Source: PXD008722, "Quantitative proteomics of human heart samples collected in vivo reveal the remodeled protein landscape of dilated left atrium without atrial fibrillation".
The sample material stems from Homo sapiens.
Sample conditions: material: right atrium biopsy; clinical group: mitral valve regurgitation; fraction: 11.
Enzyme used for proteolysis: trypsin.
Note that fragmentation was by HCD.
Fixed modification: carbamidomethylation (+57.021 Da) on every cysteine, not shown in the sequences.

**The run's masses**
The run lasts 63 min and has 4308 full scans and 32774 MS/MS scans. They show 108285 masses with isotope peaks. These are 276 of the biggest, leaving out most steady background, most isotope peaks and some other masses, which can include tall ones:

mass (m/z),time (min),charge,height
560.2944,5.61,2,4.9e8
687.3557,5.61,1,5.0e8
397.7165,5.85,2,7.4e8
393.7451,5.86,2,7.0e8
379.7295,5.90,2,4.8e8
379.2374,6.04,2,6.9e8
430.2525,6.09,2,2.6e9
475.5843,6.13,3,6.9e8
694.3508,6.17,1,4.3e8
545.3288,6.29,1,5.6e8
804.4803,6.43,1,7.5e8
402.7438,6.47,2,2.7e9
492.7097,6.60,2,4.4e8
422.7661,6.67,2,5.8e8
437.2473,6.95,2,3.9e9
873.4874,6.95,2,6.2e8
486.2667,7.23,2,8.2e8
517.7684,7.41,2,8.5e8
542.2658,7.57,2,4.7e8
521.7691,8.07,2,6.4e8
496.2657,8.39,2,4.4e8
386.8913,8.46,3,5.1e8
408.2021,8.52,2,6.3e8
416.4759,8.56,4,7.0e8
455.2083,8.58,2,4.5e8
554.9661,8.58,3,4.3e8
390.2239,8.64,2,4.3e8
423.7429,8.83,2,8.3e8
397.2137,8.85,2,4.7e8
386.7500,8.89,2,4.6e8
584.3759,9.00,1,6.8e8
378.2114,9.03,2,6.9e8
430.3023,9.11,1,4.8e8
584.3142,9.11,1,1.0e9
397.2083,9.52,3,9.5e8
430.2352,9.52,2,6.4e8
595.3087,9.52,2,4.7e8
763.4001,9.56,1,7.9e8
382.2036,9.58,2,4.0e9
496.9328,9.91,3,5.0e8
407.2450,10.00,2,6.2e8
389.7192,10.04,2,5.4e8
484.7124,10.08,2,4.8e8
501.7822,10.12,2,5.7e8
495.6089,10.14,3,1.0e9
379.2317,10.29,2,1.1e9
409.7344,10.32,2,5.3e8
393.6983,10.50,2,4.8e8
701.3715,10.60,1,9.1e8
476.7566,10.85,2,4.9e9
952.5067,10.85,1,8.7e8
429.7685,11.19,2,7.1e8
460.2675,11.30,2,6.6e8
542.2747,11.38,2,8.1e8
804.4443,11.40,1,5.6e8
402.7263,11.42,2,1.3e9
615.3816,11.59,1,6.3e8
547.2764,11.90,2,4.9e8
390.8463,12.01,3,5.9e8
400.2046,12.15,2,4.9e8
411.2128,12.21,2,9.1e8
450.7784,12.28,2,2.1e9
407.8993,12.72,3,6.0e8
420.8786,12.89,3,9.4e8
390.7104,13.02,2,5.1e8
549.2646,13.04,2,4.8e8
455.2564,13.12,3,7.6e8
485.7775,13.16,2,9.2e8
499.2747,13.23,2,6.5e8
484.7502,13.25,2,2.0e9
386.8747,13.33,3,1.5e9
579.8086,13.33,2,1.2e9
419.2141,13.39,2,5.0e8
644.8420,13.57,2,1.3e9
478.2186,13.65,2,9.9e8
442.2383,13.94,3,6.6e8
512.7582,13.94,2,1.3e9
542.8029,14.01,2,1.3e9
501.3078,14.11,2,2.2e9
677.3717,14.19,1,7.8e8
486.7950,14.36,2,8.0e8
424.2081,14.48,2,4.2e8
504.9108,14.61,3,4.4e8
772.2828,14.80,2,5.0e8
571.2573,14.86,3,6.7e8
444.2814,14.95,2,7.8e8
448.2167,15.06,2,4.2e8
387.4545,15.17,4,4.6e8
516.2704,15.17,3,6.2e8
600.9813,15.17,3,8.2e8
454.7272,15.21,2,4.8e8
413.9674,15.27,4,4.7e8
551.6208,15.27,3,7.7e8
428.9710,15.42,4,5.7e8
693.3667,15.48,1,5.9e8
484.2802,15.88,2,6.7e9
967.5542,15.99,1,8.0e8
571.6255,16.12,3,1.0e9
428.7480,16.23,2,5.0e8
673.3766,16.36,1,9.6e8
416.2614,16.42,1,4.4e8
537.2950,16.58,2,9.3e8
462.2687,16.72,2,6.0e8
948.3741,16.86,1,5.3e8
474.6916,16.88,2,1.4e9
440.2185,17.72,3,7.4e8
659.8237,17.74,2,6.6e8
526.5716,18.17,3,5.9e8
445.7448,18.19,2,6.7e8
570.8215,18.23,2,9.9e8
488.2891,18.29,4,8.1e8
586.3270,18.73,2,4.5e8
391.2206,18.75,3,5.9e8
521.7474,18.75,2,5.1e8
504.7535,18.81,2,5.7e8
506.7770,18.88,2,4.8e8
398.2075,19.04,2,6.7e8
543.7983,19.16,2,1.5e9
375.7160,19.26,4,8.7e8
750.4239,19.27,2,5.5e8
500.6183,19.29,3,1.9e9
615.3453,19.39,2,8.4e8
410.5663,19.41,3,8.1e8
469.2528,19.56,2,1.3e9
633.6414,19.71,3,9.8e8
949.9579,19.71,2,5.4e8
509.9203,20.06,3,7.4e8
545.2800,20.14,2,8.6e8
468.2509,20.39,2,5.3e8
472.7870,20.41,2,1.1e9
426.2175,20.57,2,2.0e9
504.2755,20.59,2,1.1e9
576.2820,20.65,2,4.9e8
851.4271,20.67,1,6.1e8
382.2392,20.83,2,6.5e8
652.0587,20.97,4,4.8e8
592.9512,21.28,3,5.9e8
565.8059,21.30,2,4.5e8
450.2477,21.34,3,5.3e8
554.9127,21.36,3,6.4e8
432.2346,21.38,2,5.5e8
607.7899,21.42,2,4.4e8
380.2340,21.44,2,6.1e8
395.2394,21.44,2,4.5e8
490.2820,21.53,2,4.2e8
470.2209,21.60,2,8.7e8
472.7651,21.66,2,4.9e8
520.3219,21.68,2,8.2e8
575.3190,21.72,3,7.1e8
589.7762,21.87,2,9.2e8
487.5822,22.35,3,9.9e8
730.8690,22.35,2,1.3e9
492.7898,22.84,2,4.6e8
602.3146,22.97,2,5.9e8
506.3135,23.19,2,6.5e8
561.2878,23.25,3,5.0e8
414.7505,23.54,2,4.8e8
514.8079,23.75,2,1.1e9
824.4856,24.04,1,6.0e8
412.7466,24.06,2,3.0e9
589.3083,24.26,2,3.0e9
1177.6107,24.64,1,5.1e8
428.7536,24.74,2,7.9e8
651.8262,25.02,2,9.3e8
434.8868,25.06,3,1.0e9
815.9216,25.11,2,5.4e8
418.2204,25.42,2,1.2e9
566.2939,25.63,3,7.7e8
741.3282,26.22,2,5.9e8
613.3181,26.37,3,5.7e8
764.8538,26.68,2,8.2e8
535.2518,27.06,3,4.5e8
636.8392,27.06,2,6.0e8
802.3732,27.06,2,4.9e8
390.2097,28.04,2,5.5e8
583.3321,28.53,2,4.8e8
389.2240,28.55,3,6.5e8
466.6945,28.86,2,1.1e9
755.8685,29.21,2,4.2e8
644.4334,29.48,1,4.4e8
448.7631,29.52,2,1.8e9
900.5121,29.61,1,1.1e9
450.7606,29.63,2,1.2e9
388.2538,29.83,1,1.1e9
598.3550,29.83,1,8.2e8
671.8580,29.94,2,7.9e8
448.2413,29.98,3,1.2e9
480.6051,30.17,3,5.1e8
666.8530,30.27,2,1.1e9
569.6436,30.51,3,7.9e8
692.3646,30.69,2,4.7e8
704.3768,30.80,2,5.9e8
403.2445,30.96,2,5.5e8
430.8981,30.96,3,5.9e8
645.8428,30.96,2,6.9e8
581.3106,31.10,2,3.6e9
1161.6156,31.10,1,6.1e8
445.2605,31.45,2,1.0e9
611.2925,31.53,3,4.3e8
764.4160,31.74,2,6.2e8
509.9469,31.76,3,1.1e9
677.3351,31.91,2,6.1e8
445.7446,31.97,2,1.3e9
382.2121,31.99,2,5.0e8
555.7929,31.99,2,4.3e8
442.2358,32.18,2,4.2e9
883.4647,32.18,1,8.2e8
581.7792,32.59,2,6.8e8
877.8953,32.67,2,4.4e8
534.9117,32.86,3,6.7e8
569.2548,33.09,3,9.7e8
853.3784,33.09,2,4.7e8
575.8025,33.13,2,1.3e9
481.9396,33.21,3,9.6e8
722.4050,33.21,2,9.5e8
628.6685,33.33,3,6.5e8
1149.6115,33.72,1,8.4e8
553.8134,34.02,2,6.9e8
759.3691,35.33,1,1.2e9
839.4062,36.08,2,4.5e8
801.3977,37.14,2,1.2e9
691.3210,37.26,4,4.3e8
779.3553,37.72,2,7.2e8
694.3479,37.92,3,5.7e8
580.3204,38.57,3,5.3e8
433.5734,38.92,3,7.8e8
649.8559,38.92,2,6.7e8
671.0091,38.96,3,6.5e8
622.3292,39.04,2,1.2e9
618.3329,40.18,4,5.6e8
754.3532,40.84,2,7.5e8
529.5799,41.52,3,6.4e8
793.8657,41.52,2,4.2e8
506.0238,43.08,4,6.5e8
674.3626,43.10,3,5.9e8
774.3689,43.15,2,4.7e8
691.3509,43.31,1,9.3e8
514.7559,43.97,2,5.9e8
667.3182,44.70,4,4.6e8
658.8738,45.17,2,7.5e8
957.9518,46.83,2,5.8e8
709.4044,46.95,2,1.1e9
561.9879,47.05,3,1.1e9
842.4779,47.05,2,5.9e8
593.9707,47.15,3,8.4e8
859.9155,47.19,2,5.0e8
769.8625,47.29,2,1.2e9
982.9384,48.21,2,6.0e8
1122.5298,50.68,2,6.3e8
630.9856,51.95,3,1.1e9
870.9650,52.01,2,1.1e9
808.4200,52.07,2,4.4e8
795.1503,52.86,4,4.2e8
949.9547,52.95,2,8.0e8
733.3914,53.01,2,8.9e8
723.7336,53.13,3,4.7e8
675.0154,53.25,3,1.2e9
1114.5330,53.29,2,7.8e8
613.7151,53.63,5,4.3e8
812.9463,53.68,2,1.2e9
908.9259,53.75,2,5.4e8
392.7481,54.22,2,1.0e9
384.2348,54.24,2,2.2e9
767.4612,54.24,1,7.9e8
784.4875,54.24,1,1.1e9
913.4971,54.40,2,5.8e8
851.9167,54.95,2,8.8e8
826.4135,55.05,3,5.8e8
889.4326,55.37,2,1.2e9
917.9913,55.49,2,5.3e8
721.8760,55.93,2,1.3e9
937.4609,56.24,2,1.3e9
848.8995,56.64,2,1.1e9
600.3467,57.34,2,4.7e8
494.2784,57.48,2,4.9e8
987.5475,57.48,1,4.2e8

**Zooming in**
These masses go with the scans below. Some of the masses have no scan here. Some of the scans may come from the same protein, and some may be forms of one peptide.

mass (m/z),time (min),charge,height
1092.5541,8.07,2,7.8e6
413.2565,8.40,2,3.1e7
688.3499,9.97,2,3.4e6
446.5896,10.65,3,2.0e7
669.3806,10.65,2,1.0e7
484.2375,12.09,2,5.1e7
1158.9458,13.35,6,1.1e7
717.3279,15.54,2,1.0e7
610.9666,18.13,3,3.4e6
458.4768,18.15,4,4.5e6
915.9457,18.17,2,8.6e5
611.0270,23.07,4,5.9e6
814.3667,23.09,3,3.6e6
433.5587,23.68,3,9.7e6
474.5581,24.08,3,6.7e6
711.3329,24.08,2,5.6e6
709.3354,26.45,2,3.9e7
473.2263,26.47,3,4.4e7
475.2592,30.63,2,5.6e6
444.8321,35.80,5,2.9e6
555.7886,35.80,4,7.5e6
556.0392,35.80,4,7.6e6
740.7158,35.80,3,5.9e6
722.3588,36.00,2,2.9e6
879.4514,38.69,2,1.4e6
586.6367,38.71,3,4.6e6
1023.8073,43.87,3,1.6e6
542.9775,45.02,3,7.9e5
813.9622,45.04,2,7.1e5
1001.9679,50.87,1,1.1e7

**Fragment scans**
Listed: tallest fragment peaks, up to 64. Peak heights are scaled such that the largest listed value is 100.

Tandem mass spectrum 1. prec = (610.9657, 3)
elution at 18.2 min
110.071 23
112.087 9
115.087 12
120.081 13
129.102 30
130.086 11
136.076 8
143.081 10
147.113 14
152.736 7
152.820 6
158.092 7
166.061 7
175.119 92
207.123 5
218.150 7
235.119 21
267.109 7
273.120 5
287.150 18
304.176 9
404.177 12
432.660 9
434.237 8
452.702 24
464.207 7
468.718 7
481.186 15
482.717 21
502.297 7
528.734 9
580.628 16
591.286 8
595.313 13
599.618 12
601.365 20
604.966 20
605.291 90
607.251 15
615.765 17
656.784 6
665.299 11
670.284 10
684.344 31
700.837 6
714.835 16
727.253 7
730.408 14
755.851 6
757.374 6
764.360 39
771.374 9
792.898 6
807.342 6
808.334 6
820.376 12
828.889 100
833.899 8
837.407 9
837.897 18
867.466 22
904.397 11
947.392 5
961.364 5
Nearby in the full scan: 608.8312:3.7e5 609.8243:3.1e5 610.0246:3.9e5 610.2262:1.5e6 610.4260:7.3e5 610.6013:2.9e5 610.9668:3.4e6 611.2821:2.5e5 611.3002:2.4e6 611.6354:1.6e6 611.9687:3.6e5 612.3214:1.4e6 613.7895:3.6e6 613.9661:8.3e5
Peak assignments: 175.119 y1 +R | 502.297 y4 +VLD | 601.365 y5 +V | 730.408 y6 +E | 867.466 y7 +H | 434.237 y7^2 | 684.344 y11^2 | 764.360 y12^2 +C | 304.176 b2 +FR | 464.207 b3 +C | 482.717 b7^2 | 615.765 b9^2 +HE | 665.299 b10^2 +V | 714.835 b11^2 +V | 771.374 b12^2 +L | 828.889 b13^2 +D | 158.092 y1-17 | 273.120 y2-17 | 755.851 y12-17^2 | 833.899 y13-17^2 | 287.150 b2-17 | 947.392 b7-17 | 607.251 b9-17^2 | 656.784 b10-17^2 | 820.376 b13-17^2 | 604.966 parent-18^3 | 605.291 parent-17^3 | 267.109 HE internal | 110.071 imm H | 112.087 imm R-17 | 120.081 imm F
Candidates:
1. FRCPSCRHEVVLDR	firm, 99%
Protein: Tripartite motif-containing protein 55 (TRIM55, Q9BYV6) (or a close relative)

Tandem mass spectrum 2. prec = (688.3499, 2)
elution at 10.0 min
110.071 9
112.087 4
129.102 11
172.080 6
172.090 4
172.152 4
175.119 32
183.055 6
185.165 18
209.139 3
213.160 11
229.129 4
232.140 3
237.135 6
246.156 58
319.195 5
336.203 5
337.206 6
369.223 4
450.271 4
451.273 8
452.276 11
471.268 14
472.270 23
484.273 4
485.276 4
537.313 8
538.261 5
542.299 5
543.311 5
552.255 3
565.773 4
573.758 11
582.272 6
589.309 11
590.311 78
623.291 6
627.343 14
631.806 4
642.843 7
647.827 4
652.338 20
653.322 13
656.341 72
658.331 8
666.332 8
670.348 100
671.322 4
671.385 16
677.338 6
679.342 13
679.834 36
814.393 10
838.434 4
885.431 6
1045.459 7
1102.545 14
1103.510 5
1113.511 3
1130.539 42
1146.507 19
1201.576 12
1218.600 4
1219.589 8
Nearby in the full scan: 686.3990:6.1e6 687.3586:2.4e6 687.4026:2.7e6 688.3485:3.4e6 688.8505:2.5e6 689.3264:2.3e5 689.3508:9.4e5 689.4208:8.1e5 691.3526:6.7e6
Peak assignments: 175.119 y1 +R | 246.156 y2 +A | 538.261 y4 +YE | 582.272 y9^2 | 631.806 y10^2 +V | 213.160 b2 +IV | 838.434 b7 | 1130.539 b9 +YE | 565.773 b9^2 | 1201.576 b10 +A | 229.129 y2-17 | 677.338 y5-17 | 814.393 y6-17 | 885.431 y7-17 | 1045.459 y8-17 | 1146.507 y9-17 | 573.758 y9-17^2 | 623.291 y10-17^2 | 1113.511 b9-17 | 185.165 a2 | 1102.545 a9 | 679.342 parent-18^2 | 679.834 parent-17^2 | 110.071 imm H | 112.087 imm R-17
Candidates:
1. IVTCAHRYEAR	firm, 99%
Protein: Integrin alpha-7 (ITGA7, Q13683)

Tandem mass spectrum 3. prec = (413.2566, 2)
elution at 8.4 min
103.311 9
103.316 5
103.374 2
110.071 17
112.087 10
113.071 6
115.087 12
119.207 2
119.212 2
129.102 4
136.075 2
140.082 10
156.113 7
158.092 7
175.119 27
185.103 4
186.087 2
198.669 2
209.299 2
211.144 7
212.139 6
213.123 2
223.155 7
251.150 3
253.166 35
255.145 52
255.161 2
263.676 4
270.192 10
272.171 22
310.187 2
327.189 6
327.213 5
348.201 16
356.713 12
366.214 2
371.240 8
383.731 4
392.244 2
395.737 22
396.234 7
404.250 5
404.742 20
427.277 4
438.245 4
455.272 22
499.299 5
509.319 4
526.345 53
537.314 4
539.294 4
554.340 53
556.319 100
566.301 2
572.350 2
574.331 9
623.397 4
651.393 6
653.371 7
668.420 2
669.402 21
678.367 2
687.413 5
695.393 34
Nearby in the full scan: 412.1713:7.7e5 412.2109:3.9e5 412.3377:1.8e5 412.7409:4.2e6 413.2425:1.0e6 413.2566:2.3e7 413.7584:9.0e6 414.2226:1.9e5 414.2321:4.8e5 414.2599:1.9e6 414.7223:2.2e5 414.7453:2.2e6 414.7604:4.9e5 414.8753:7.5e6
Peak assignments: 175.119 y1 +R | 272.171 y2 +P | 371.240 y3 +V | 499.299 y4 +Q | 556.319 y5 +G | 356.713 y6^2 +R | 270.192 b2 +LR | 327.213 b3 +G | 455.272 b4 +Q | 554.340 b5 +V | 651.393 b6 +P | 158.092 y1-17 | 255.145 y2-17 | 539.294 y5-17 | 695.393 y6-17 | 348.201 y6-17^2 | 253.166 b2-17 | 310.187 b3-17 | 438.245 b4-17 | 537.314 b5-17 | 427.277 a4 | 526.345 a5 | 623.397 a6 | 404.250 parent-18^2 | 404.742 parent-17^2 | 186.087 GQ internal | 112.087 imm R-17
Candidates:
1. LRGQVPR	firm, 99%
Protein: Integrin alpha-7 (ITGA7, Q13683)

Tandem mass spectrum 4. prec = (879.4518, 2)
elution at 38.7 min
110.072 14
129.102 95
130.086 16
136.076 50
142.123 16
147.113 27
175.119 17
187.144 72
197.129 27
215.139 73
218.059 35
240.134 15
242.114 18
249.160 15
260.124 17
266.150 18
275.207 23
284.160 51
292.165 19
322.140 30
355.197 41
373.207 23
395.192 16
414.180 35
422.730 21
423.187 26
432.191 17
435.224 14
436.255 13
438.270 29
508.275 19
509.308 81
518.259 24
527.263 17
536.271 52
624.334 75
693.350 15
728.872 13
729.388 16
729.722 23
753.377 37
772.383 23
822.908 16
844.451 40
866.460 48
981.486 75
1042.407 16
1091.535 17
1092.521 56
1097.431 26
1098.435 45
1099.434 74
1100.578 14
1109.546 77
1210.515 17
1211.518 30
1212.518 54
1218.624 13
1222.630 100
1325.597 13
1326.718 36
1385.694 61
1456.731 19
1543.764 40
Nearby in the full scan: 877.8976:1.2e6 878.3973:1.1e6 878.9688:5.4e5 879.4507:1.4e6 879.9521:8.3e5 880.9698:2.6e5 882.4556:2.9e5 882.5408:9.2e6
Peak assignments: 147.113 y1 +K | 275.207 y2 +K | 438.270 y3 +Y | 509.308 y4 +A | 624.334 y5 +N[+0.9840] | 753.377 y6 +E | 866.460 y7 +I | 981.486 y8 +D | 1109.546 y9 +Q | 1222.630 y10 +L | 1385.694 y11 +Y | 693.350 y11^2 | 1456.731 y12 +A | 728.872 y12^2 | 1543.764 y13 +S | 772.383 y13^2 | 822.908 y14^2 +T | 215.139 b2 +IT | 373.207 b4 +SA | 536.271 b5 +Y | 129.102 y1-18 | 130.086 y1-17 | 1091.535 y9-18 | 1092.521 y9-17 | 197.129 b2-18 | 284.160 b3-18 | 355.197 b4-18 | 518.259 b5-18 | 187.144 a2 | 508.275 a5 | 242.114 TSA-18 internal | 260.124 TSA internal | 292.165 YK internal | 322.140 SAY internal | 423.187 TSAY internal | 435.224 SAYL internal | 136.076 imm Y
Candidates:
1. ITSAYLQDIEN[+0.9840]AYKK	firm, 99%
Protein: NADH dehydrogenase [ubiquinone] 1 alpha subcomplex subunit 10, mitochondrial (NDUFA10, O95299)

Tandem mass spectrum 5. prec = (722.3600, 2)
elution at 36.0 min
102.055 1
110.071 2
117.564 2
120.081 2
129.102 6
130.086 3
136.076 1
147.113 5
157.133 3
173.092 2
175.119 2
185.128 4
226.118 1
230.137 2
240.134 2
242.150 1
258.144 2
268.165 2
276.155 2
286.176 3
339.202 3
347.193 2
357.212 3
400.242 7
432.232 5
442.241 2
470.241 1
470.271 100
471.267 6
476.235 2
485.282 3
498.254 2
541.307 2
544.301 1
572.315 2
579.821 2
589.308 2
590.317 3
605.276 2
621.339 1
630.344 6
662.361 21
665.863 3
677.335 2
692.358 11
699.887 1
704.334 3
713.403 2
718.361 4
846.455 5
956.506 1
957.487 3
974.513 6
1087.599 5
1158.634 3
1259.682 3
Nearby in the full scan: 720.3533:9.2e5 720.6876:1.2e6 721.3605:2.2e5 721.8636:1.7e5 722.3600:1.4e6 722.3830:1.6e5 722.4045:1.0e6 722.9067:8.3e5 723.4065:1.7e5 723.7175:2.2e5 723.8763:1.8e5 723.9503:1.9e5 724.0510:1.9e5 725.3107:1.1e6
Peak assignments: no ion series assigned
Candidates: none found
Several fragments fit a peptide of similar m/z: LATALQKLEEAEK/2 at m/z 722.41, with 147.113 y1 | 185.128 b2 | 276.155 y2 | 286.176 b3 | 347.193 y3 | 357.212 b4 | 476.235 y4 | 605.276 y5 | 718.361 y6 | 846.455 y7 | 974.513 y8 | 1087.599 y9 | 1158.634 y10 | 1259.682 y11

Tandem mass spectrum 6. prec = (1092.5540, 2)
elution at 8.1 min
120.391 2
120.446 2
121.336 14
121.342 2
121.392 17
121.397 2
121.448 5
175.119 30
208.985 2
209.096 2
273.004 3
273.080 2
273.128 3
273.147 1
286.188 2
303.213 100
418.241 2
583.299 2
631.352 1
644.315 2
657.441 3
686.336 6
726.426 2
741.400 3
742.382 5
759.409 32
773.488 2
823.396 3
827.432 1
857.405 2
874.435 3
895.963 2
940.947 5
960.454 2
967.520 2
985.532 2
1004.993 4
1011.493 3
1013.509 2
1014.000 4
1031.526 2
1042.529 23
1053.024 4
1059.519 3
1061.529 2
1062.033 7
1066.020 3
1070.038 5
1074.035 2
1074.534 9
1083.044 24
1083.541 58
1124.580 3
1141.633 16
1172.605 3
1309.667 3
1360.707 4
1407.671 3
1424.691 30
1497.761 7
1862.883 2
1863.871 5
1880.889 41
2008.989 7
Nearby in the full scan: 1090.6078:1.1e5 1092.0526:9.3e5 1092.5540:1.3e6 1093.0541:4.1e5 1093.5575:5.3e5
Peak assignments: 175.119 y1 +R | 303.213 y2 +K | 418.241 y3 +D | 631.352 y5 +NV | 759.409 y6 +Q | 874.435 y7 +D | 1011.493 y8 +H | 1124.580 y9 +L | 1360.707 y11 +HV | 1497.761 y12 +H | 827.432 y13^2 +R | 895.963 y14^2 +H | 686.336 b6 | 823.396 b7 +H | 960.454 b8 +H | 1059.519 b9 +V | 1172.605 b10 +L | 1309.667 b11 +H | 1424.691 b12 +D | 1880.889 b16 | 940.947 b16^2 | 2008.989 b17 +K | 1004.993 b17^2 | 286.188 y2-17 | 741.400 y6-18 | 742.382 y6-17 | 857.405 y7-17 | 1407.671 b12-17 | 1862.883 b16-18 | 1863.871 b16-17 | 1031.526 a9 | 1083.044 parent-18^2 | 1083.541 parent-17^2
Candidates:
1. GTFSHRHHVLHDQNVDKR via the M+1 peak	firm, 99%
Protein: 2-oxoglutarate dehydrogenase complex component E1 (OGDH, Q02218)

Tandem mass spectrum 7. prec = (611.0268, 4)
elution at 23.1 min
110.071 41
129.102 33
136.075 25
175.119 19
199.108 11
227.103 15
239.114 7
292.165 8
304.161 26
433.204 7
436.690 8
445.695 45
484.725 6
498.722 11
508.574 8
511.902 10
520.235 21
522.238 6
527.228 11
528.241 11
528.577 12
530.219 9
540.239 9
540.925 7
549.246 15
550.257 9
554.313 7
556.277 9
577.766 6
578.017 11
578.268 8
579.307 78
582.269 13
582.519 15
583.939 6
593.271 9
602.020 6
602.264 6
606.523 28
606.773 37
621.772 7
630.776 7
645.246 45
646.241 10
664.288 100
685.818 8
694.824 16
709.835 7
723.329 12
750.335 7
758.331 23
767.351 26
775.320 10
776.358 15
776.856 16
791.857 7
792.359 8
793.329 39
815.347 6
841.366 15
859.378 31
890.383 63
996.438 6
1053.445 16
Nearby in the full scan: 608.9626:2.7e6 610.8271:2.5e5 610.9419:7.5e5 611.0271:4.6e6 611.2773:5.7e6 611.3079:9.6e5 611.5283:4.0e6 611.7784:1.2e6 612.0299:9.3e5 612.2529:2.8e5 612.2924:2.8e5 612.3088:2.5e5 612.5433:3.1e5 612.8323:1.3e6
Peak assignments: 175.119 y1 +R | 304.161 y2 +E | 433.204 y3 +E | 520.235 y4 +S | 664.288 y6 +GS | 793.329 y7 +E | 890.383 y8 +P | 445.695 y8^2 | 1053.445 y9 +Y | 527.228 y9^2 | 723.329 y12^2 +TYK | 791.857 y13^2 +H | 528.241 y13^3 | 530.219 b4 | 645.246 b5 +D | 758.331 b6 +I | 859.378 b7 +T | 996.438 b8 +H | 498.722 b8^2 | 549.246 b9^2 +T | 630.776 b10^2 +Y | 694.824 b11^2 +K | 776.358 b12^2 +Y | 550.257 b13^3 +P | 593.271 b14^3 +E | 775.320 y7-18 | 436.690 y8-18^2 | 582.269 y10-18^2 | 841.366 b7-18 | 540.239 b9-18^2 | 621.772 b10-18^2 | 685.818 b11-18^2 | 767.351 b12-18^2 | 606.523 parent-18^4 | 606.773 parent-17^4 | 199.108 PE-28 internal | 227.103 PE internal | 239.114 TH internal | 292.165 YK internal | 556.277 TYKY internal | 110.071 imm H | 136.075 imm Y | 528.577 y13^3 iso1 | 776.856 b12^2 iso1 | 792.359 y13^2 iso1
Candidates:
1. DEREDITHTYKYPEGSSEER	firm, 99%
Protein: Protein-glutamine gamma-glutamyltransferase 2 (TGM2, P21980)

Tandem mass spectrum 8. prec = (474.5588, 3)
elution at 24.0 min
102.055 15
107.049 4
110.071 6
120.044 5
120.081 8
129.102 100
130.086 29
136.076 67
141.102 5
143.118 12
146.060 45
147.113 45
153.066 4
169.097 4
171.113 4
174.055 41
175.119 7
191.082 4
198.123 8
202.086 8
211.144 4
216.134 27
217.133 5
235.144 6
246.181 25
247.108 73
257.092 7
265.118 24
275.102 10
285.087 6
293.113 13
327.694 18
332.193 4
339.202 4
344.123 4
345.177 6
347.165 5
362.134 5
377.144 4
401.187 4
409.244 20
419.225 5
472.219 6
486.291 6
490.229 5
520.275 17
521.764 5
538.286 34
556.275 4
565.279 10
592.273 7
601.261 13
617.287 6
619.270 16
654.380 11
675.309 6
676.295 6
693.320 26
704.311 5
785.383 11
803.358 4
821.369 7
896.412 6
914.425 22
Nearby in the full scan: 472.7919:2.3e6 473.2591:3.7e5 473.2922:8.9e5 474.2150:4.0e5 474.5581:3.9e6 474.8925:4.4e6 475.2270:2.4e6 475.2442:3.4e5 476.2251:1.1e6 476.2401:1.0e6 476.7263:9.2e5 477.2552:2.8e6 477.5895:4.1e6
Peak assignments: 147.113 y1 +K | 246.181 y2 +V | 409.244 y3 +Y | 538.286 y4 +E | 785.383 y6 +GW[+3.9949] | 914.425 y7 +E | 521.764 y8^2 +K | 565.279 y9^2 +S | 293.113 b2 +EY | 129.102 y1-18 | 130.086 y1-17 | 520.275 y4-18 | 896.412 y7-18 | 556.275 y9-18^2 | 275.102 b2-18 | 362.134 b3-18 | 490.229 b4-18 | 619.270 b5-18 | 676.295 b6-18 | 102.055 a1 | 265.118 a2 | 198.123 SK-18 internal | 216.134 SK internal | 345.177 SKE internal | 377.144 EGW[+3.9949] internal | 136.076 imm Y
Candidates:
1. EYSKEGW[+3.9949]EYVK	good, 90%
Protein: MICOS complex subunit MIC13 (MICOS13, Q5XKP0)

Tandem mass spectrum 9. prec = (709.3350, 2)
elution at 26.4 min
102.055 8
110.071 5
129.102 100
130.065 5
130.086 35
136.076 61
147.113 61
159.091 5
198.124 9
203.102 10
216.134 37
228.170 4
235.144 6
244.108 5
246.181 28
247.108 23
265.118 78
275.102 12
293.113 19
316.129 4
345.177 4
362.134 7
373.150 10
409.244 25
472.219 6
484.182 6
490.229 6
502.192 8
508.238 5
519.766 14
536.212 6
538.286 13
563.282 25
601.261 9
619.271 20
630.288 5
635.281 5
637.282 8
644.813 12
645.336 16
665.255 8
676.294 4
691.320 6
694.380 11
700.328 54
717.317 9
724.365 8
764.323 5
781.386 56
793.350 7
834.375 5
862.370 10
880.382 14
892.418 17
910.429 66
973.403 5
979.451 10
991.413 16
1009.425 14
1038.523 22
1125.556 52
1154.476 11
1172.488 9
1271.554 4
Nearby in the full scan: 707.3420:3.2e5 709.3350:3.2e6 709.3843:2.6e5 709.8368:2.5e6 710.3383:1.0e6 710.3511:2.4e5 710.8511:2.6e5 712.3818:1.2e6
Compared with scan 8, this peptide measures about 4.00 Da lighter. The peaks in common include scan 8's b2, y1, y2, y3 and y4. Moved by the same mass, divided by the ion's charge: that scan's y6 to 781.386, y7 to 910.429, y8^2 to 519.766, y9^2 to 563.282.
Peak assignments: 147.113 y1 +K | 246.181 y2 +V | 409.244 y3 +Y | 538.286 y4 +E | 724.365 y5 +W | 781.386 y6 +G | 910.429 y7 +E | 1038.523 y8 +K | 519.766 y8^2 | 1125.556 y9 +S | 563.282 y9^2 | 644.813 y10^2 +Y | 293.113 b2 +EY | 508.238 b4 +SK | 637.282 b5 +E | 880.382 b7 +GW | 1009.425 b8 +E | 1172.488 b9 +Y | 1271.554 b10 +V | 129.102 y1-18 | 130.086 y1-17 | 228.170 y2-18 | 892.418 y7-18 | 275.102 b2-18 | 362.134 b3-18 | 490.229 b4-18 | 619.271 b5-18 | 676.294 b6-18 | 862.370 b7-18 | 991.413 b8-18 | 1154.476 b9-18 | 102.055 a1 | 265.118 a2 | 700.328 parent-18^2 | 198.124 SK-18 internal | 216.134 SK internal | 244.108 GW internal | 316.129 WE internal | 345.177 SKE internal | 373.150 EGW internal | 502.192 EGWE internal | 536.212 GWEY internal | 136.076 imm Y | 159.091 imm W
Candidates:
1. EYSKEGWEYVK	firm, 99%
Protein: MICOS complex subunit MIC13 (MICOS13, Q5XKP0)

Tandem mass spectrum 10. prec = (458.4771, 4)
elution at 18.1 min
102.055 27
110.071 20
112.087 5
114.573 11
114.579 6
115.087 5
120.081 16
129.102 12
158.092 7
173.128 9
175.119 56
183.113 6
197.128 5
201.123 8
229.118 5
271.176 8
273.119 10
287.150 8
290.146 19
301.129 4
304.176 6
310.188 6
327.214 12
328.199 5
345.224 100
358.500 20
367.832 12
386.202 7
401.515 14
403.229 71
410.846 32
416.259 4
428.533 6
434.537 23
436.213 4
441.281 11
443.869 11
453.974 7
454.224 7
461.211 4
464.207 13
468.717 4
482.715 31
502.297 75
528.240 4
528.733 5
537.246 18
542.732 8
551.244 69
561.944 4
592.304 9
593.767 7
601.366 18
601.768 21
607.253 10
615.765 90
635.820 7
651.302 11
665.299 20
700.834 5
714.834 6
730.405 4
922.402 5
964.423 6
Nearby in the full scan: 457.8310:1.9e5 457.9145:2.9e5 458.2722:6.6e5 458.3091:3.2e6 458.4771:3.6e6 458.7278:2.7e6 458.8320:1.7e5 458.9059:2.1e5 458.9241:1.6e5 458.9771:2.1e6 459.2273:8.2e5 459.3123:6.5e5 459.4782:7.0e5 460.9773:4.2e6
The same neutral mass as scan 1, at another charge and at about the same time. Recurring here: scan 1's b7^2, b9^2, b10^2, b11^2, y1, y4, y5 and y6.
Peak assignments: 175.119 y1 +R | 290.146 y2 +D | 403.229 y3 +L | 502.297 y4 +V | 601.366 y5 +V | 730.405 y6 +E | 592.304 y9^2 +CRH | 635.820 y10^2 +S | 561.944 y13^3 +RCP | 304.176 b2 +FR | 464.207 b3 +C | 964.423 b7 | 482.715 b7^2 | 551.244 b8^2 +H | 367.832 b8^3 | 615.765 b9^2 +E | 410.846 b9^3 | 665.299 b10^2 +V | 443.869 b10^3 | 714.834 b11^2 +V | 158.092 y1-17 | 273.119 y2-17 | 386.202 y3-17 | 287.150 b2-17 | 542.732 b8-17^2 | 607.253 b9-17^2 | 436.213 a3 | 453.974 parent-18^4 | 454.224 parent-17^4 | 201.123 EV-28 internal | 229.118 EV internal | 102.055 imm E | 110.071 imm H | 112.087 imm R-17 | 120.081 imm F
Candidates:
1. FRCPSCRHEVVLDR	firm, 99%
Protein: Tripartite motif-containing protein 55 (TRIM55, Q9BYV6) (or a close relative)

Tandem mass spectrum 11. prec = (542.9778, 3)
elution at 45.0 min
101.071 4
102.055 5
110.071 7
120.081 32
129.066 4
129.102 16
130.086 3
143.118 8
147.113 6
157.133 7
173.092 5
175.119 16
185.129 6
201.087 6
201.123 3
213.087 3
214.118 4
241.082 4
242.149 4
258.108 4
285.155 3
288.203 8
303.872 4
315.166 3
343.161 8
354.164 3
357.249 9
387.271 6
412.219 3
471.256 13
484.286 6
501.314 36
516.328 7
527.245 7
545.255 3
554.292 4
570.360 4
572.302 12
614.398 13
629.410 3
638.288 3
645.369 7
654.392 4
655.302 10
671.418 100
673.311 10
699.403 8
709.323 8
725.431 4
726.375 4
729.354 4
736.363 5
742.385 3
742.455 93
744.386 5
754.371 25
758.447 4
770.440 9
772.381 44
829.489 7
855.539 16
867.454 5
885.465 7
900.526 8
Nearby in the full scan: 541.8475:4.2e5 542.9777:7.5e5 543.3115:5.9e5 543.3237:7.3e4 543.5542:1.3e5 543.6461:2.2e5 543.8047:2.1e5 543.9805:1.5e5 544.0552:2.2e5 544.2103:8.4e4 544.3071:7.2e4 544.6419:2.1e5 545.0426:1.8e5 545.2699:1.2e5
Peak assignments: 175.119 y1 +R | 288.203 y2 +L | 387.271 y3 +V | 501.314 y4 +N | 614.398 y5 +L | 671.418 y6 +G | 742.455 y7 +A | 855.539 y8 +I | 201.087 b2 +Q[+0.9840]A | 545.255 b5 +TKD | 673.311 b7 +AG | 772.381 b8 +V | 885.465 b9 +I | 484.286 y4-17 | 654.392 y6-17 | 725.431 y7-17 | 412.219 b4-18 | 527.245 b5-18 | 655.302 b7-18 | 754.371 b8-18 | 867.454 b9-18 | 102.055 a1 | 173.092 a2 | 744.386 a8 | 101.071 AG-28 internal | 129.066 AG internal | 157.133 IA-28 internal | 185.129 IA internal | 214.118 NV internal | 242.149 IAG internal | 285.155 GLN internal | 315.166 KDA internal | 343.161 DAGV internal
Candidates:
1. Q[+0.9840]ATKDAGVIAGLNVLR	firm, 99%
Protein: Heat shock 70 kDa protein 1A (HSPA1A, P0DMV8) (or a close relative)

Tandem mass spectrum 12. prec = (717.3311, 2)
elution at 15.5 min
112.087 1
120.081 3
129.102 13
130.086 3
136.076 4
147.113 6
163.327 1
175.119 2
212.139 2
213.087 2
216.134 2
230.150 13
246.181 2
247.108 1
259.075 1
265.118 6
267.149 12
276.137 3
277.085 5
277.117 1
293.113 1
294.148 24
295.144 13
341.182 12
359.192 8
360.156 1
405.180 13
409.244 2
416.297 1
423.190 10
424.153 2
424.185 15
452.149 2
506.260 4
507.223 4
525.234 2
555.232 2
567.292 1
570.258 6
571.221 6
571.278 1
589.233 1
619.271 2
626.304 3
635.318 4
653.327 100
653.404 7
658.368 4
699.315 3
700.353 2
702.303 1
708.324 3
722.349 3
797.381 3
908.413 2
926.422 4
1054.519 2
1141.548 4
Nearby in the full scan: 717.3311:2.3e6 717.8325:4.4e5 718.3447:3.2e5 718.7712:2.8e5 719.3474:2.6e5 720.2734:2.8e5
Peak assignments: 147.113 y1 +K | 246.181 y2 +V | 409.244 y3 +Y | 797.381 y6 +GW[+15.9949]E | 926.422 y7 +E | 1054.519 y8 +K | 1141.548 y9 +S | 571.278 y9^2 | 293.113 b2 +EY | 129.102 y1-18 | 130.086 y1-17 | 722.349 y5-18 | 908.413 y7-18 | 619.271 b5-18 | 265.118 a2 | 708.324 parent-18^2 | 136.076 imm Y
Candidates:
1. EYSKEGW[+15.9949]EYVK	tentative, 40%
Protein: MICOS complex subunit MIC13 (MICOS13, Q5XKP0), if the peptide is right

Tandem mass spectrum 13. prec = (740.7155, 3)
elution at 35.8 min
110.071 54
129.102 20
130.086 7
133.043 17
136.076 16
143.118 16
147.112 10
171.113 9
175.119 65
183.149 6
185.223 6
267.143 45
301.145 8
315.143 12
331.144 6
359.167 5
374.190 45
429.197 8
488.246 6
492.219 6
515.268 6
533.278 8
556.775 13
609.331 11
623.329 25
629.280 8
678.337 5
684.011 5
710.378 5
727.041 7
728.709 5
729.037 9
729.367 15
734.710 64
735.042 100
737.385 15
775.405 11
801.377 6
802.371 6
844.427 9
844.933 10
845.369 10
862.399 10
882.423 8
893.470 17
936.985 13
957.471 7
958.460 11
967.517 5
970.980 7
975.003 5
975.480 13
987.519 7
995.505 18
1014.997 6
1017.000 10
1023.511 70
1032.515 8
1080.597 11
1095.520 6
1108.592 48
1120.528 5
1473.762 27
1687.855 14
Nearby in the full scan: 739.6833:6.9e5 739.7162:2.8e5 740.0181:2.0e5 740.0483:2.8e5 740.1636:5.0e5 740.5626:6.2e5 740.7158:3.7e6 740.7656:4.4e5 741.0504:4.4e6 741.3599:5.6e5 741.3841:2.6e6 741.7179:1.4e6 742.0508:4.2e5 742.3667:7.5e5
Peak assignments: 175.119 y1 +R | 533.278 y4 +SRD | 267.143 y4^2 | 374.190 y6^2 +VD | 862.399 y7 +D | 975.480 y8 +L | 488.246 y8^2 | 556.775 y9^2 +H | 775.405 y13^2 | 684.011 y17^3 | 171.113 b2 +GL | 331.144 b3 +C | 882.423 b8 | 995.505 b9 +I | 1108.592 b10 +L | 623.329 b11^2 +H | 1473.762 b13 +LD | 737.385 b13^2 | 1687.855 b15 +VD | 844.427 b15^2 | 1023.511 b18^2 +SRD | 515.268 y4-18 | 729.367 y6-18 | 845.369 y7-17 | 957.471 y8-18 | 958.460 y8-17 | 1095.520 y9-17 | 893.470 y15-17^2 | 936.985 y16-17^2 | 1017.000 y17-17^2 | 1014.997 b18-17^2 | 143.118 a2 | 967.517 a9 | 1080.597 a10 | 734.710 parent-18^3 | 735.042 parent-17^3 | 359.167 DSR internal | 110.071 imm H | 133.043 imm C(cam) | 844.933 b15^2 iso1
Candidates:
1. GLCSPRPNILHLDVDSRDR	firm, 99%
Protein: Integrin alpha-7 (ITGA7, Q13683)

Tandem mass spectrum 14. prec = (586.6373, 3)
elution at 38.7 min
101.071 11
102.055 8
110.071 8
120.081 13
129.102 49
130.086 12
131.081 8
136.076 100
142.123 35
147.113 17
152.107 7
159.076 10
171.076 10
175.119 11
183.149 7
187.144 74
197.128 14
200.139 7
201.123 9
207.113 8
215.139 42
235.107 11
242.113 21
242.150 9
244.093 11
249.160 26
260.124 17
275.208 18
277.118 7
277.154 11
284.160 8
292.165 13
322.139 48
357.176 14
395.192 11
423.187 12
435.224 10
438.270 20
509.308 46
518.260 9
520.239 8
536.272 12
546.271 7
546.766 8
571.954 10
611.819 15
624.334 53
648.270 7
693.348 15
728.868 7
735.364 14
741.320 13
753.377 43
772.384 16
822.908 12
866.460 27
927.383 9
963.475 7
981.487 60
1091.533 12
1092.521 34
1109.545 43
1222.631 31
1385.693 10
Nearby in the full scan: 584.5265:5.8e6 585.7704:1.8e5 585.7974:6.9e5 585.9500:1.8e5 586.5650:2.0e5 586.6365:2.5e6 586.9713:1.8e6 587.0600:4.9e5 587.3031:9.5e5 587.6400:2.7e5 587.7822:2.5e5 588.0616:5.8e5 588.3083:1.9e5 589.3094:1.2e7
Same neutral mass as scan 4, at another charge and at about the same time. The peaks in common include that scan's y8, y9, y10, y11, y11^2, y12^2, y13^2 and y14^2.
Peak assignments: 147.113 y1 +K | 275.208 y2 +K | 438.270 y3 +Y | 509.308 y4 +A | 624.334 y5 +N[+0.9840] | 753.377 y6 +E | 866.460 y7 +I | 981.487 y8 +D | 1109.545 y9 +Q | 1222.631 y10 +L | 611.819 y10^2 | 1385.693 y11 +Y | 693.348 y11^2 | 728.868 y12^2 +A | 772.384 y13^2 +S | 822.908 y14^2 +T | 215.139 b2 +IT | 536.272 b5 +SAY | 129.102 y1-18 | 130.086 y1-17 | 735.364 y6-18 | 963.475 y8-18 | 1091.533 y9-18 | 1092.521 y9-17 | 546.271 y9-18^2 | 546.766 y9-17^2 | 197.128 b2-18 | 284.160 b3-18 | 518.260 b5-18 | 187.144 a2 | 131.081 SA-28 internal | 159.076 SA internal | 207.113 AY-28 internal | 235.107 AY internal | 242.113 TSA-18 internal | 242.150 LQ internal | 244.093 QD internal | 249.160 YL-28 internal | 260.124 TSA internal | 277.154 YL internal | 292.165 YK internal | 322.139 SAY internal | 357.176 LQD internal | 423.187 TSAY internal | 435.224 SAYL internal | 520.239 YLQD internal | 101.071 imm Q | 102.055 imm E | 136.076 imm Y
Candidates:
1. ITSAYLQDIEN[+0.9840]AYKK	firm, 99%
Protein: NADH dehydrogenase [ubiquinone] 1 alpha subcomplex subunit 10, mitochondrial (NDUFA10, O95299)

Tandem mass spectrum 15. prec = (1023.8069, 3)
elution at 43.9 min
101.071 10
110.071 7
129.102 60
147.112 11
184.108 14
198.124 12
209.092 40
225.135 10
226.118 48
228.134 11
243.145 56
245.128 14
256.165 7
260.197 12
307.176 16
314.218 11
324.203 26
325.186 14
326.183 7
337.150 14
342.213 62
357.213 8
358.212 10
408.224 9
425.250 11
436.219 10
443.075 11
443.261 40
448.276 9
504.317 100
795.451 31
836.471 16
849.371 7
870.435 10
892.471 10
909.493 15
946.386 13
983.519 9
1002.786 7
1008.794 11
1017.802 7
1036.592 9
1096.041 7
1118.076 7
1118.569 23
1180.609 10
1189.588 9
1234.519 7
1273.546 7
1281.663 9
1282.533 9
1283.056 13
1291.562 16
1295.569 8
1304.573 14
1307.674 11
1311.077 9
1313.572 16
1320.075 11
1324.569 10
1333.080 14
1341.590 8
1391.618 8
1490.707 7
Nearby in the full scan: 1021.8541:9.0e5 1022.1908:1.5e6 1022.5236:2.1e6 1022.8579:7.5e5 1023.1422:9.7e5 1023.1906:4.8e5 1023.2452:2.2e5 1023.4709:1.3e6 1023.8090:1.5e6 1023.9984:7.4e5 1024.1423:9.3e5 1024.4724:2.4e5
Peak assignments: no ion series assigned
Candidates: unassigned

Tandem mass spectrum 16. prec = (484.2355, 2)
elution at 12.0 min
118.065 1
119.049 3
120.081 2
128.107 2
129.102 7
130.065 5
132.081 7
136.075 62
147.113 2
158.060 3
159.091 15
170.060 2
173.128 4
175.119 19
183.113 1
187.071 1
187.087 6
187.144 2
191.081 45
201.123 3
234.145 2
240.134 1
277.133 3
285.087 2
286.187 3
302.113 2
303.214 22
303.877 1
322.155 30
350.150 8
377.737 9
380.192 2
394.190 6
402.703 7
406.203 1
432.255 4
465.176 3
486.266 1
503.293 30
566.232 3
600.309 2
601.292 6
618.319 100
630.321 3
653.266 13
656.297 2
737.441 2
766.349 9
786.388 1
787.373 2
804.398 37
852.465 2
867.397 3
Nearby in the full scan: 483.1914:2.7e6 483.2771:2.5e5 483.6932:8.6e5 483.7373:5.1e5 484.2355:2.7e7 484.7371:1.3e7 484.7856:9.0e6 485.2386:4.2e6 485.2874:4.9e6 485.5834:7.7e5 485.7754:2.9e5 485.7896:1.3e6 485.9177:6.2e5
Peak assignments: 175.119 y1 +R | 303.214 y2 +K | 432.255 y3 +E | 503.293 y4 +A | 618.319 y5 +D | 804.398 y6 +W | 402.703 y6^2 | 350.150 b2 +YW | 465.176 b3 +D | 286.187 y2-17 | 486.266 y4-17 | 600.309 y5-18 | 601.292 y5-17 | 786.388 y6-18 | 787.373 y6-17 | 394.190 y6-17^2 | 322.155 a2 | 187.071 DA internal | 302.113 WD internal | 136.075 imm Y | 159.091 imm W
Candidates:
1. YWDAEKR	firm, 99%
Protein: Aspartate aminotransferase, cytoplasmic (GOT1, P17174)

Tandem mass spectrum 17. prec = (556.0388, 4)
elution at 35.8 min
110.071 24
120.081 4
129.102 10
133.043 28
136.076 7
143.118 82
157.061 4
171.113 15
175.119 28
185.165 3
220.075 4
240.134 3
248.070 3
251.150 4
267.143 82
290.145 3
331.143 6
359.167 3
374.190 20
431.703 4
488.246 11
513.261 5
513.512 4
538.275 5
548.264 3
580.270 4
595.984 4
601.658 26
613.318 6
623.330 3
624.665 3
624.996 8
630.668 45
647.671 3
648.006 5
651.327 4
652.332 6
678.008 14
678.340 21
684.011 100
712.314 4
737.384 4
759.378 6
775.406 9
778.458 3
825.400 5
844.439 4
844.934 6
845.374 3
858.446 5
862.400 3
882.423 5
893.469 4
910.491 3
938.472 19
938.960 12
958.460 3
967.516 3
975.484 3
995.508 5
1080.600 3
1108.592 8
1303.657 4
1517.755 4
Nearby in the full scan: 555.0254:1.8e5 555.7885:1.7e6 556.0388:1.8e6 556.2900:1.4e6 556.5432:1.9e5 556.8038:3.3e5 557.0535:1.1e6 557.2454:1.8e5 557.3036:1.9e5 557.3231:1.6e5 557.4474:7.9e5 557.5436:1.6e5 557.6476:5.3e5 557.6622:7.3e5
Peak assignments: 175.119 y1 +R | 290.145 y2 +D | 267.143 y4^2 +SR | 374.190 y6^2 +VD | 862.400 y7 +D | 431.703 y7^2 | 975.484 y8 +L | 488.246 y8^2 | 613.318 y10^2 +LH | 775.406 y13^2 +PNI | 601.658 y15^3 +PR | 630.668 y16^3 +S | 684.011 y17^3 +C | 513.261 y17^4 | 171.113 b2 +GL | 331.143 b3 +C | 882.423 b8 | 995.508 b9 +I | 1108.592 b10 +L | 623.330 b11^2 +H | 737.384 b13^2 +LD | 844.439 b15^2 +VD | 845.374 y7-17 | 958.460 y8-17 | 548.264 y9-17^2 | 893.469 y15-17^2 | 143.118 a2 | 967.516 a9 | 1080.600 a10 | 220.075 CS-28 internal | 248.070 CS internal | 251.150 LH internal | 359.167 DSR internal | 110.071 imm H | 133.043 imm C(cam) | 513.512 y17^4 iso1 | 844.934 b15^2 iso1
Candidates:
1. GLCSPRPNILHLDVDSRDR via the M+1 peak	firm, 99%
Protein: Integrin alpha-7 (ITGA7, Q13683)

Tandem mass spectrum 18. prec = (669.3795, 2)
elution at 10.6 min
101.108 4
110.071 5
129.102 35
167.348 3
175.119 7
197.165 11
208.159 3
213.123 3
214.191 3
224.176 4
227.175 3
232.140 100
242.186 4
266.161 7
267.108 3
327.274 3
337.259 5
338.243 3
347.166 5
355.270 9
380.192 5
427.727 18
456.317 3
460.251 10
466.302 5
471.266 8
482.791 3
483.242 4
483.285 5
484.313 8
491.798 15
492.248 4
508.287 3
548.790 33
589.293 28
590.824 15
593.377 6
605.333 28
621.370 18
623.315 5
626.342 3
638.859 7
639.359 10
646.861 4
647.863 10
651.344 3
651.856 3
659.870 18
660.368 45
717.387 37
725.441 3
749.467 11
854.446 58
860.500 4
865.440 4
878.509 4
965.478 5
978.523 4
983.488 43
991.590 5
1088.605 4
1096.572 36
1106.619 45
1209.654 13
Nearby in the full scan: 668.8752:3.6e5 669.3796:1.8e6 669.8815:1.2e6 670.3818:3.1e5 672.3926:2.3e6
Peak assignments: 175.119 y1 +R | 232.140 y2 +G | 347.166 y3 +D | 460.251 y4 +I | 589.293 y5 +E | 717.387 y6 +K | 854.446 y7 +H | 427.727 y7^2 | 983.488 y8 +E | 492.248 y8^2 | 1096.572 y9 +L | 548.790 y9^2 | 1209.654 y10 +L | 605.333 y10^2 | 242.186 b2 +KL | 355.270 b3 +L | 484.313 b4 +E | 621.370 b5 +H | 749.467 b6 +K | 878.509 b7 +E | 991.590 b8 +I | 1106.619 b9 +D | 965.478 y8-18 | 483.242 y8-18^2 | 224.176 b2-18 | 337.259 b3-18 | 338.243 b3-17 | 466.302 b4-18 | 860.500 b7-18 | 1088.605 b9-18 | 101.108 a1 | 214.191 a2 | 327.274 a3 | 456.317 a4 | 593.377 a5 | 660.368 parent-18^2 | 227.175 LL internal | 266.161 HK internal | 267.108 EH internal | 380.192 LEH internal | 508.287 LEHK internal | 110.071 imm H
Candidates:
1. KLLEHKEIDGR	firm, 99%
Protein: 26S proteasome regulatory subunit 10B (PSMC6, P62333)

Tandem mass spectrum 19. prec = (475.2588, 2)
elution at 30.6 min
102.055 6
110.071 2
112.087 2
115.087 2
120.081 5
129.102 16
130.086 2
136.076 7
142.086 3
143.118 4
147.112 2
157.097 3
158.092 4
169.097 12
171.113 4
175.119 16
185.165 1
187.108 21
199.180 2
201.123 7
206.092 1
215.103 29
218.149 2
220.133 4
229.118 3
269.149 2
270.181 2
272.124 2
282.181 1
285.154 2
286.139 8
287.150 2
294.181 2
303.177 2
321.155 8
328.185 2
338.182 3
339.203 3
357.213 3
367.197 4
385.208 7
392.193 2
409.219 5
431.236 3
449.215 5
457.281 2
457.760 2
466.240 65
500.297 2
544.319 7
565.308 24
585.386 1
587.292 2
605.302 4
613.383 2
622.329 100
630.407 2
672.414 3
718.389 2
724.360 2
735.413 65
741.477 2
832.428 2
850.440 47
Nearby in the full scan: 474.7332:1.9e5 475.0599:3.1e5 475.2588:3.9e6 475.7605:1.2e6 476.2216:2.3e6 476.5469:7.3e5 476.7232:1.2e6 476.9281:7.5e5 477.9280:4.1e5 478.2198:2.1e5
Peak assignments: 175.119 y1 +R | 338.182 y2 +Y | 409.219 y3 +A | 466.240 y4 +G | 565.308 y5 +V | 622.329 y6 +G | 735.413 y7 +L | 850.440 y8 +N[+0.9840] | 215.103 b2 +VN[+0.9840] | 328.185 b3 +L | 385.208 b4 +G | 158.092 y1-17 | 321.155 y2-17 | 392.193 y3-17 | 449.215 y4-17 | 605.302 y6-17 | 718.389 y7-17 | 367.197 b4-18 | 187.108 a2 | 357.213 a4 | 129.102 GV-28 internal | 143.118 LG-28 internal | 157.097 GV internal | 171.113 LG internal | 201.123 N[+0.9840]L-28 internal | 229.118 N[+0.9840]L internal | 270.181 LGV internal | 285.154 GVGA internal | 286.139 N[+0.9840]LG internal | 112.087 imm R-17 | 136.076 imm Y
Candidates:
1. VN[+0.9840]LGVGAYR	firm, 99%
Protein: Aspartate aminotransferase, cytoplasmic (GOT1, P17174)

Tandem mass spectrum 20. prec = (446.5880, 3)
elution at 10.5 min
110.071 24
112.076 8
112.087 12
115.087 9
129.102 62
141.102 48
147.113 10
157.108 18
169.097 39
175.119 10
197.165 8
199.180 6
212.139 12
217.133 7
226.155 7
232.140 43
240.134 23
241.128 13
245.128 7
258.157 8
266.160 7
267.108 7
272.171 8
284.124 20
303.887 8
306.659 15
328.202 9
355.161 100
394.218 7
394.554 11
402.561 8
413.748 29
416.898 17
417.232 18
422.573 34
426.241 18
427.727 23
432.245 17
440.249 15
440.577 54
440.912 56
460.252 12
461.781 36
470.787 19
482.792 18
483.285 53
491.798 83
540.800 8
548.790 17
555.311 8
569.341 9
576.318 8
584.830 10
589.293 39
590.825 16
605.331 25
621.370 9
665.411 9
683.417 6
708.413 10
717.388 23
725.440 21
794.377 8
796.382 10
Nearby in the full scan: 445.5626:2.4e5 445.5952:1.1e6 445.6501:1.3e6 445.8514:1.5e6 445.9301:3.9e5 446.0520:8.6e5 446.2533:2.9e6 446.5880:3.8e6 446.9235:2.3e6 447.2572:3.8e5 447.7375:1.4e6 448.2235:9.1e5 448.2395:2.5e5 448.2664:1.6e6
The same neutral mass as scan 18, in a different charge state and at about the same time. Shared peaks include that scan's y1, y2, y4, y5, y6, y7^2, y9^2 and y10^2.
Peak assignments: 175.119 y1 +R | 232.140 y2 +G | 460.252 y4 +ID | 589.293 y5 +E | 717.388 y6 +K | 427.727 y7^2 +H | 548.790 y9^2 +LE | 605.331 y10^2 +L | 621.370 b5 | 157.108 y1-18 | 440.912 parent-17^3 | 110.071 imm H | 112.087 imm R-17
Candidates:
1. KLLEHKEIDGR	firm, 99%
Protein: 26S proteasome regulatory subunit 10B (PSMC6, P62333)

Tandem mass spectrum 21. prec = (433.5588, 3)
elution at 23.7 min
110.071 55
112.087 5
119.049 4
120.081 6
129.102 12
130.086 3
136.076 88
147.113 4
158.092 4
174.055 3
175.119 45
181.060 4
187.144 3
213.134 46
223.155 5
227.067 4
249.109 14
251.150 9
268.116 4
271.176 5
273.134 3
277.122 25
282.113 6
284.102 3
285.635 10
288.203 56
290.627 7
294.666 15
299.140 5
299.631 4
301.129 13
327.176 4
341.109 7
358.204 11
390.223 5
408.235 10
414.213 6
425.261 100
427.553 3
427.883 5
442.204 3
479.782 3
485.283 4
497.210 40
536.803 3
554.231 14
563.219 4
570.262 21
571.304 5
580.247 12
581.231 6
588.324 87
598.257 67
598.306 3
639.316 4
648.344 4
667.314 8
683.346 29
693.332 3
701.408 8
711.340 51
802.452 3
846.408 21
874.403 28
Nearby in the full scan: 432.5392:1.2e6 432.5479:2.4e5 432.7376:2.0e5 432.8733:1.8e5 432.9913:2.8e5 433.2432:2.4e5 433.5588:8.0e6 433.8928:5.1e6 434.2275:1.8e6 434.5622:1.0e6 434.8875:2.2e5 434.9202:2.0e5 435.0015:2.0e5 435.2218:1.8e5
Peak assignments: 175.119 y1 +R | 288.203 y2 +L | 425.261 y3 +H | 213.134 y3^2 | 588.324 y4 +Y | 294.666 y4^2 | 701.408 y5 +L | 802.452 y6 +T | 479.782 y7^2 +R | 536.803 y8^2 +N | 358.204 y8^3 | 227.067 b2 +[-17.0265]-QD | 341.109 b3 +N | 497.210 b4 +R | 249.109 b4^2 | 598.257 b5 +T | 299.631 b5^2 | 711.340 b6 +L | 874.403 b7 +Y | 158.092 y1-17 | 271.176 y2-17 | 408.235 y3-17 | 571.304 y4-17 | 580.247 b5-18 | 581.231 b5-17 | 290.627 b5-18^2 | 693.332 b6-18 | 570.262 a5 | 683.346 a6 | 846.408 a7 | 427.553 parent-18^3 | 427.883 parent-17^3 | 223.155 HL-28 internal | 251.150 HL internal | 273.134 YH-28 internal | 301.129 YH internal | 414.213 LYH internal | 485.283 NRTL internal | 110.071 imm H | 112.087 imm R-17 | 136.076 imm Y
Candidates:
1. [-17.0265]-QDNRTLYHLR	firm, 99%
Protein: NADH dehydrogenase [ubiquinone] 1 alpha subcomplex subunit 10, mitochondrial (NDUFA10, O95299)

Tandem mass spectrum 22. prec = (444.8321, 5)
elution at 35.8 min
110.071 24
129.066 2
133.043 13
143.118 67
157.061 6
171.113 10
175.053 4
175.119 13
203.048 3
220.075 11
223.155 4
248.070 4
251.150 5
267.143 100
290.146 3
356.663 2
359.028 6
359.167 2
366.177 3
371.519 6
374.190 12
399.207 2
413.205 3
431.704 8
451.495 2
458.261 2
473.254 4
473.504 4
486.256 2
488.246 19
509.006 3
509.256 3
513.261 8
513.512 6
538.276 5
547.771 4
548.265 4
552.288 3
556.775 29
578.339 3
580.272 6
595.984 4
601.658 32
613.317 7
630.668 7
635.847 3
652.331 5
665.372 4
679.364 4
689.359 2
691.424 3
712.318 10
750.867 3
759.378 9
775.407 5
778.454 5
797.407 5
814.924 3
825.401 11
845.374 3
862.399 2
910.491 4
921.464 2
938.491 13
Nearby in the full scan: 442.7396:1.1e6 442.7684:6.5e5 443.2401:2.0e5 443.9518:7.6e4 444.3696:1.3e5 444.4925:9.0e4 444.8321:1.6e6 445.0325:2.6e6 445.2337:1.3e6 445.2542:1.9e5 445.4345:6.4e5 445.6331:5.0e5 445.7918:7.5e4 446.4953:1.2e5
The same neutral mass as scan 13, in a different charge state and at about the same time. The peaks in common include that scan's b2, y1, y4^2, y6^2, y7, y8^2, y9^2 and y13^2.
Peak assignments: 175.119 y1 +R | 290.146 y2 +D | 267.143 y4^2 +SR | 374.190 y6^2 +VD | 862.399 y7 +D | 431.704 y7^2 | 488.246 y8^2 +L | 556.775 y9^2 +H | 371.519 y9^3 | 613.317 y10^2 +L | 775.407 y13^2 +PNI | 601.658 y15^3 +PR | 630.668 y16^3 +S | 171.113 b2 +GL | 845.374 y7-17 | 547.771 y9-18^2 | 548.265 y9-17^2 | 143.118 a2 | 220.075 CS-28 internal | 223.155 LH-28 internal | 248.070 CS internal | 251.150 LH internal | 359.167 DSR internal | 366.177 HLD internal | 578.339 PRPNI internal | 691.424 PRPNIL internal | 110.071 imm H | 133.043 imm C(cam)
Candidates:
1. GLCSPRPNILHLDVDSRDR	firm, 99%
Protein: Integrin alpha-7 (ITGA7, Q13683)

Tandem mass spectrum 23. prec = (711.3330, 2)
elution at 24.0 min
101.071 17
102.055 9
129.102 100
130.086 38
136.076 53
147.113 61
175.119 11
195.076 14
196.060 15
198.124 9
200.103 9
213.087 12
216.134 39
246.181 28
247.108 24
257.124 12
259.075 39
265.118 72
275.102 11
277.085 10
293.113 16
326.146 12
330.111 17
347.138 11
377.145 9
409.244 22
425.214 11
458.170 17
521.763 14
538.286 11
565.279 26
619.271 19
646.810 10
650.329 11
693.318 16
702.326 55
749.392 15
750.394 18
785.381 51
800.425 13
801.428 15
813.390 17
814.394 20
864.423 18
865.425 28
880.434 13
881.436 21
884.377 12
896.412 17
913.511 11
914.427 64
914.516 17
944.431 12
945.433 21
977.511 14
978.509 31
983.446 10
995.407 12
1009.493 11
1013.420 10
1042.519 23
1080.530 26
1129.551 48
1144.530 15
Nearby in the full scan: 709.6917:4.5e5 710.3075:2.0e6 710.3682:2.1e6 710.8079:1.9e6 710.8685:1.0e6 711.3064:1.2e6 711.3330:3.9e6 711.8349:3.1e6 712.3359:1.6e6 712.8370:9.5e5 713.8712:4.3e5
Same neutral mass as scan 8, in a different charge state and at about the same time. The peaks in common include scan 8's y1, y2, y3, y4, y6, y7, y8^2 and y9^2.
Peak assignments: 147.113 y1 +K | 246.181 y2 +V | 409.244 y3 +Y | 538.286 y4 +E | 785.381 y6 +GW[+3.9949] | 914.427 y7 +E | 1042.519 y8 +K | 521.763 y8^2 | 1129.551 y9 +S | 565.279 y9^2 | 646.810 y10^2 +Y | 293.113 b2 +EY | 884.377 b7 | 1013.420 b8 +E | 129.102 y1-18 | 130.086 y1-17 | 896.412 y7-18 | 275.102 b2-18 | 619.271 b5-18 | 995.407 b8-18 | 102.055 a1 | 265.118 a2 | 702.326 parent-18^2 | 198.124 SK-18 internal | 216.134 SK internal | 377.145 EGW[+3.9949] internal | 136.076 imm Y
Candidates:
1. EYSKEGW[+3.9949]EYVK	good, 90%
Protein: MICOS complex subunit MIC13 (MICOS13, Q5XKP0)

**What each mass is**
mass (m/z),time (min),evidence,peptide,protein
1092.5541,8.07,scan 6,GTFSHRHHVLHDQNVDKR via the M+1 peak,OGDH
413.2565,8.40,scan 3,LRGQVPR,ITGA7
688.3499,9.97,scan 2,IVTCAHRYEAR,ITGA7
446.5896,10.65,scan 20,KLLEHKEIDGR,PSMC6
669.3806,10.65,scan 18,KLLEHKEIDGR,PSMC6
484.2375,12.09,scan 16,YWDAEKR,GOT1
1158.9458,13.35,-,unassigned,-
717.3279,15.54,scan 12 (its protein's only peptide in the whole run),EYSKEGW[+15.9949]EYVK (only a guess),"MICOS13, if the peptide is right (rests on one peptide)"
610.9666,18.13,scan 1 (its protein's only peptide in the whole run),FRCPSCRHEVVLDR,TRIM55 (or a close relative) (rests on one peptide)
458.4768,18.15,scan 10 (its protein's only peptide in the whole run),FRCPSCRHEVVLDR,TRIM55 (or a close relative) (rests on one peptide)
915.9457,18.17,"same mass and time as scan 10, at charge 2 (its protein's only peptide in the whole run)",FRCPSCRHEVVLDR,TRIM55 (or a close relative) (rests on one peptide)
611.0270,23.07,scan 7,DEREDITHTYKYPEGSSEER,TGM2
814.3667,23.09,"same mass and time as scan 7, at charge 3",DEREDITHTYKYPEGSSEER,TGM2
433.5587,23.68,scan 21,[-17.0265]-QDNRTLYHLR,NDUFA10
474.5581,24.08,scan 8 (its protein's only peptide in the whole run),EYSKEGW[+3.9949]EYVK,MICOS13 (rests on one peptide)
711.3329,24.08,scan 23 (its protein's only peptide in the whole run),EYSKEGW[+3.9949]EYVK,MICOS13 (rests on one peptide)
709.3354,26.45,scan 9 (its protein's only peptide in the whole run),EYSKEGWEYVK,MICOS13 (rests on one peptide)
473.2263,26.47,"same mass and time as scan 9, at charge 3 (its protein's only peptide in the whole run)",EYSKEGWEYVK,MICOS13 (rests on one peptide)
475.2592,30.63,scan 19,VN[+0.9840]LGVGAYR,GOT1
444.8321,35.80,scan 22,GLCSPRPNILHLDVDSRDR,ITGA7
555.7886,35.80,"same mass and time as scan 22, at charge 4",GLCSPRPNILHLDVDSRDR,ITGA7
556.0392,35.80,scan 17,GLCSPRPNILHLDVDSRDR via the M+1 peak,ITGA7
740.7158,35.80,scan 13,GLCSPRPNILHLDVDSRDR,ITGA7
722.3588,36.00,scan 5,unassigned,-
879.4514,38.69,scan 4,ITSAYLQDIEN[+0.9840]AYKK,NDUFA10
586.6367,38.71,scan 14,ITSAYLQDIEN[+0.9840]AYKK,NDUFA10
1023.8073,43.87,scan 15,unassigned,-
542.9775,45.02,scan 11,Q[+0.9840]ATKDAGVIAGLNVLR,HSPA1A (or a close relative)
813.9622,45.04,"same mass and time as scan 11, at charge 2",Q[+0.9840]ATKDAGVIAGLNVLR,HSPA1A (or a close relative)
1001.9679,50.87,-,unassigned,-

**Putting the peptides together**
- Scans 2, 3, 13, 17 and 22: 3 peptides of Integrin alpha-7 (ITGA7, Q13683). These scans cover residues 137-147, 580-586 and 937-955 of its 1181 residues.
- Scans 4, 14 and 21: 2 peptides of NADH dehydrogenase [ubiquinone] 1 alpha subcomplex subunit 10, mitochondrial (NDUFA10, O95299). These scans cover residues 229-243 and 286-295 of its 355 residues.
- Scans 16 and 19: 2 peptides of Aspartate aminotransferase, cytoplasmic (GOT1, P17174). These scans cover residues 34-42 and 161-167 of its 413 residues.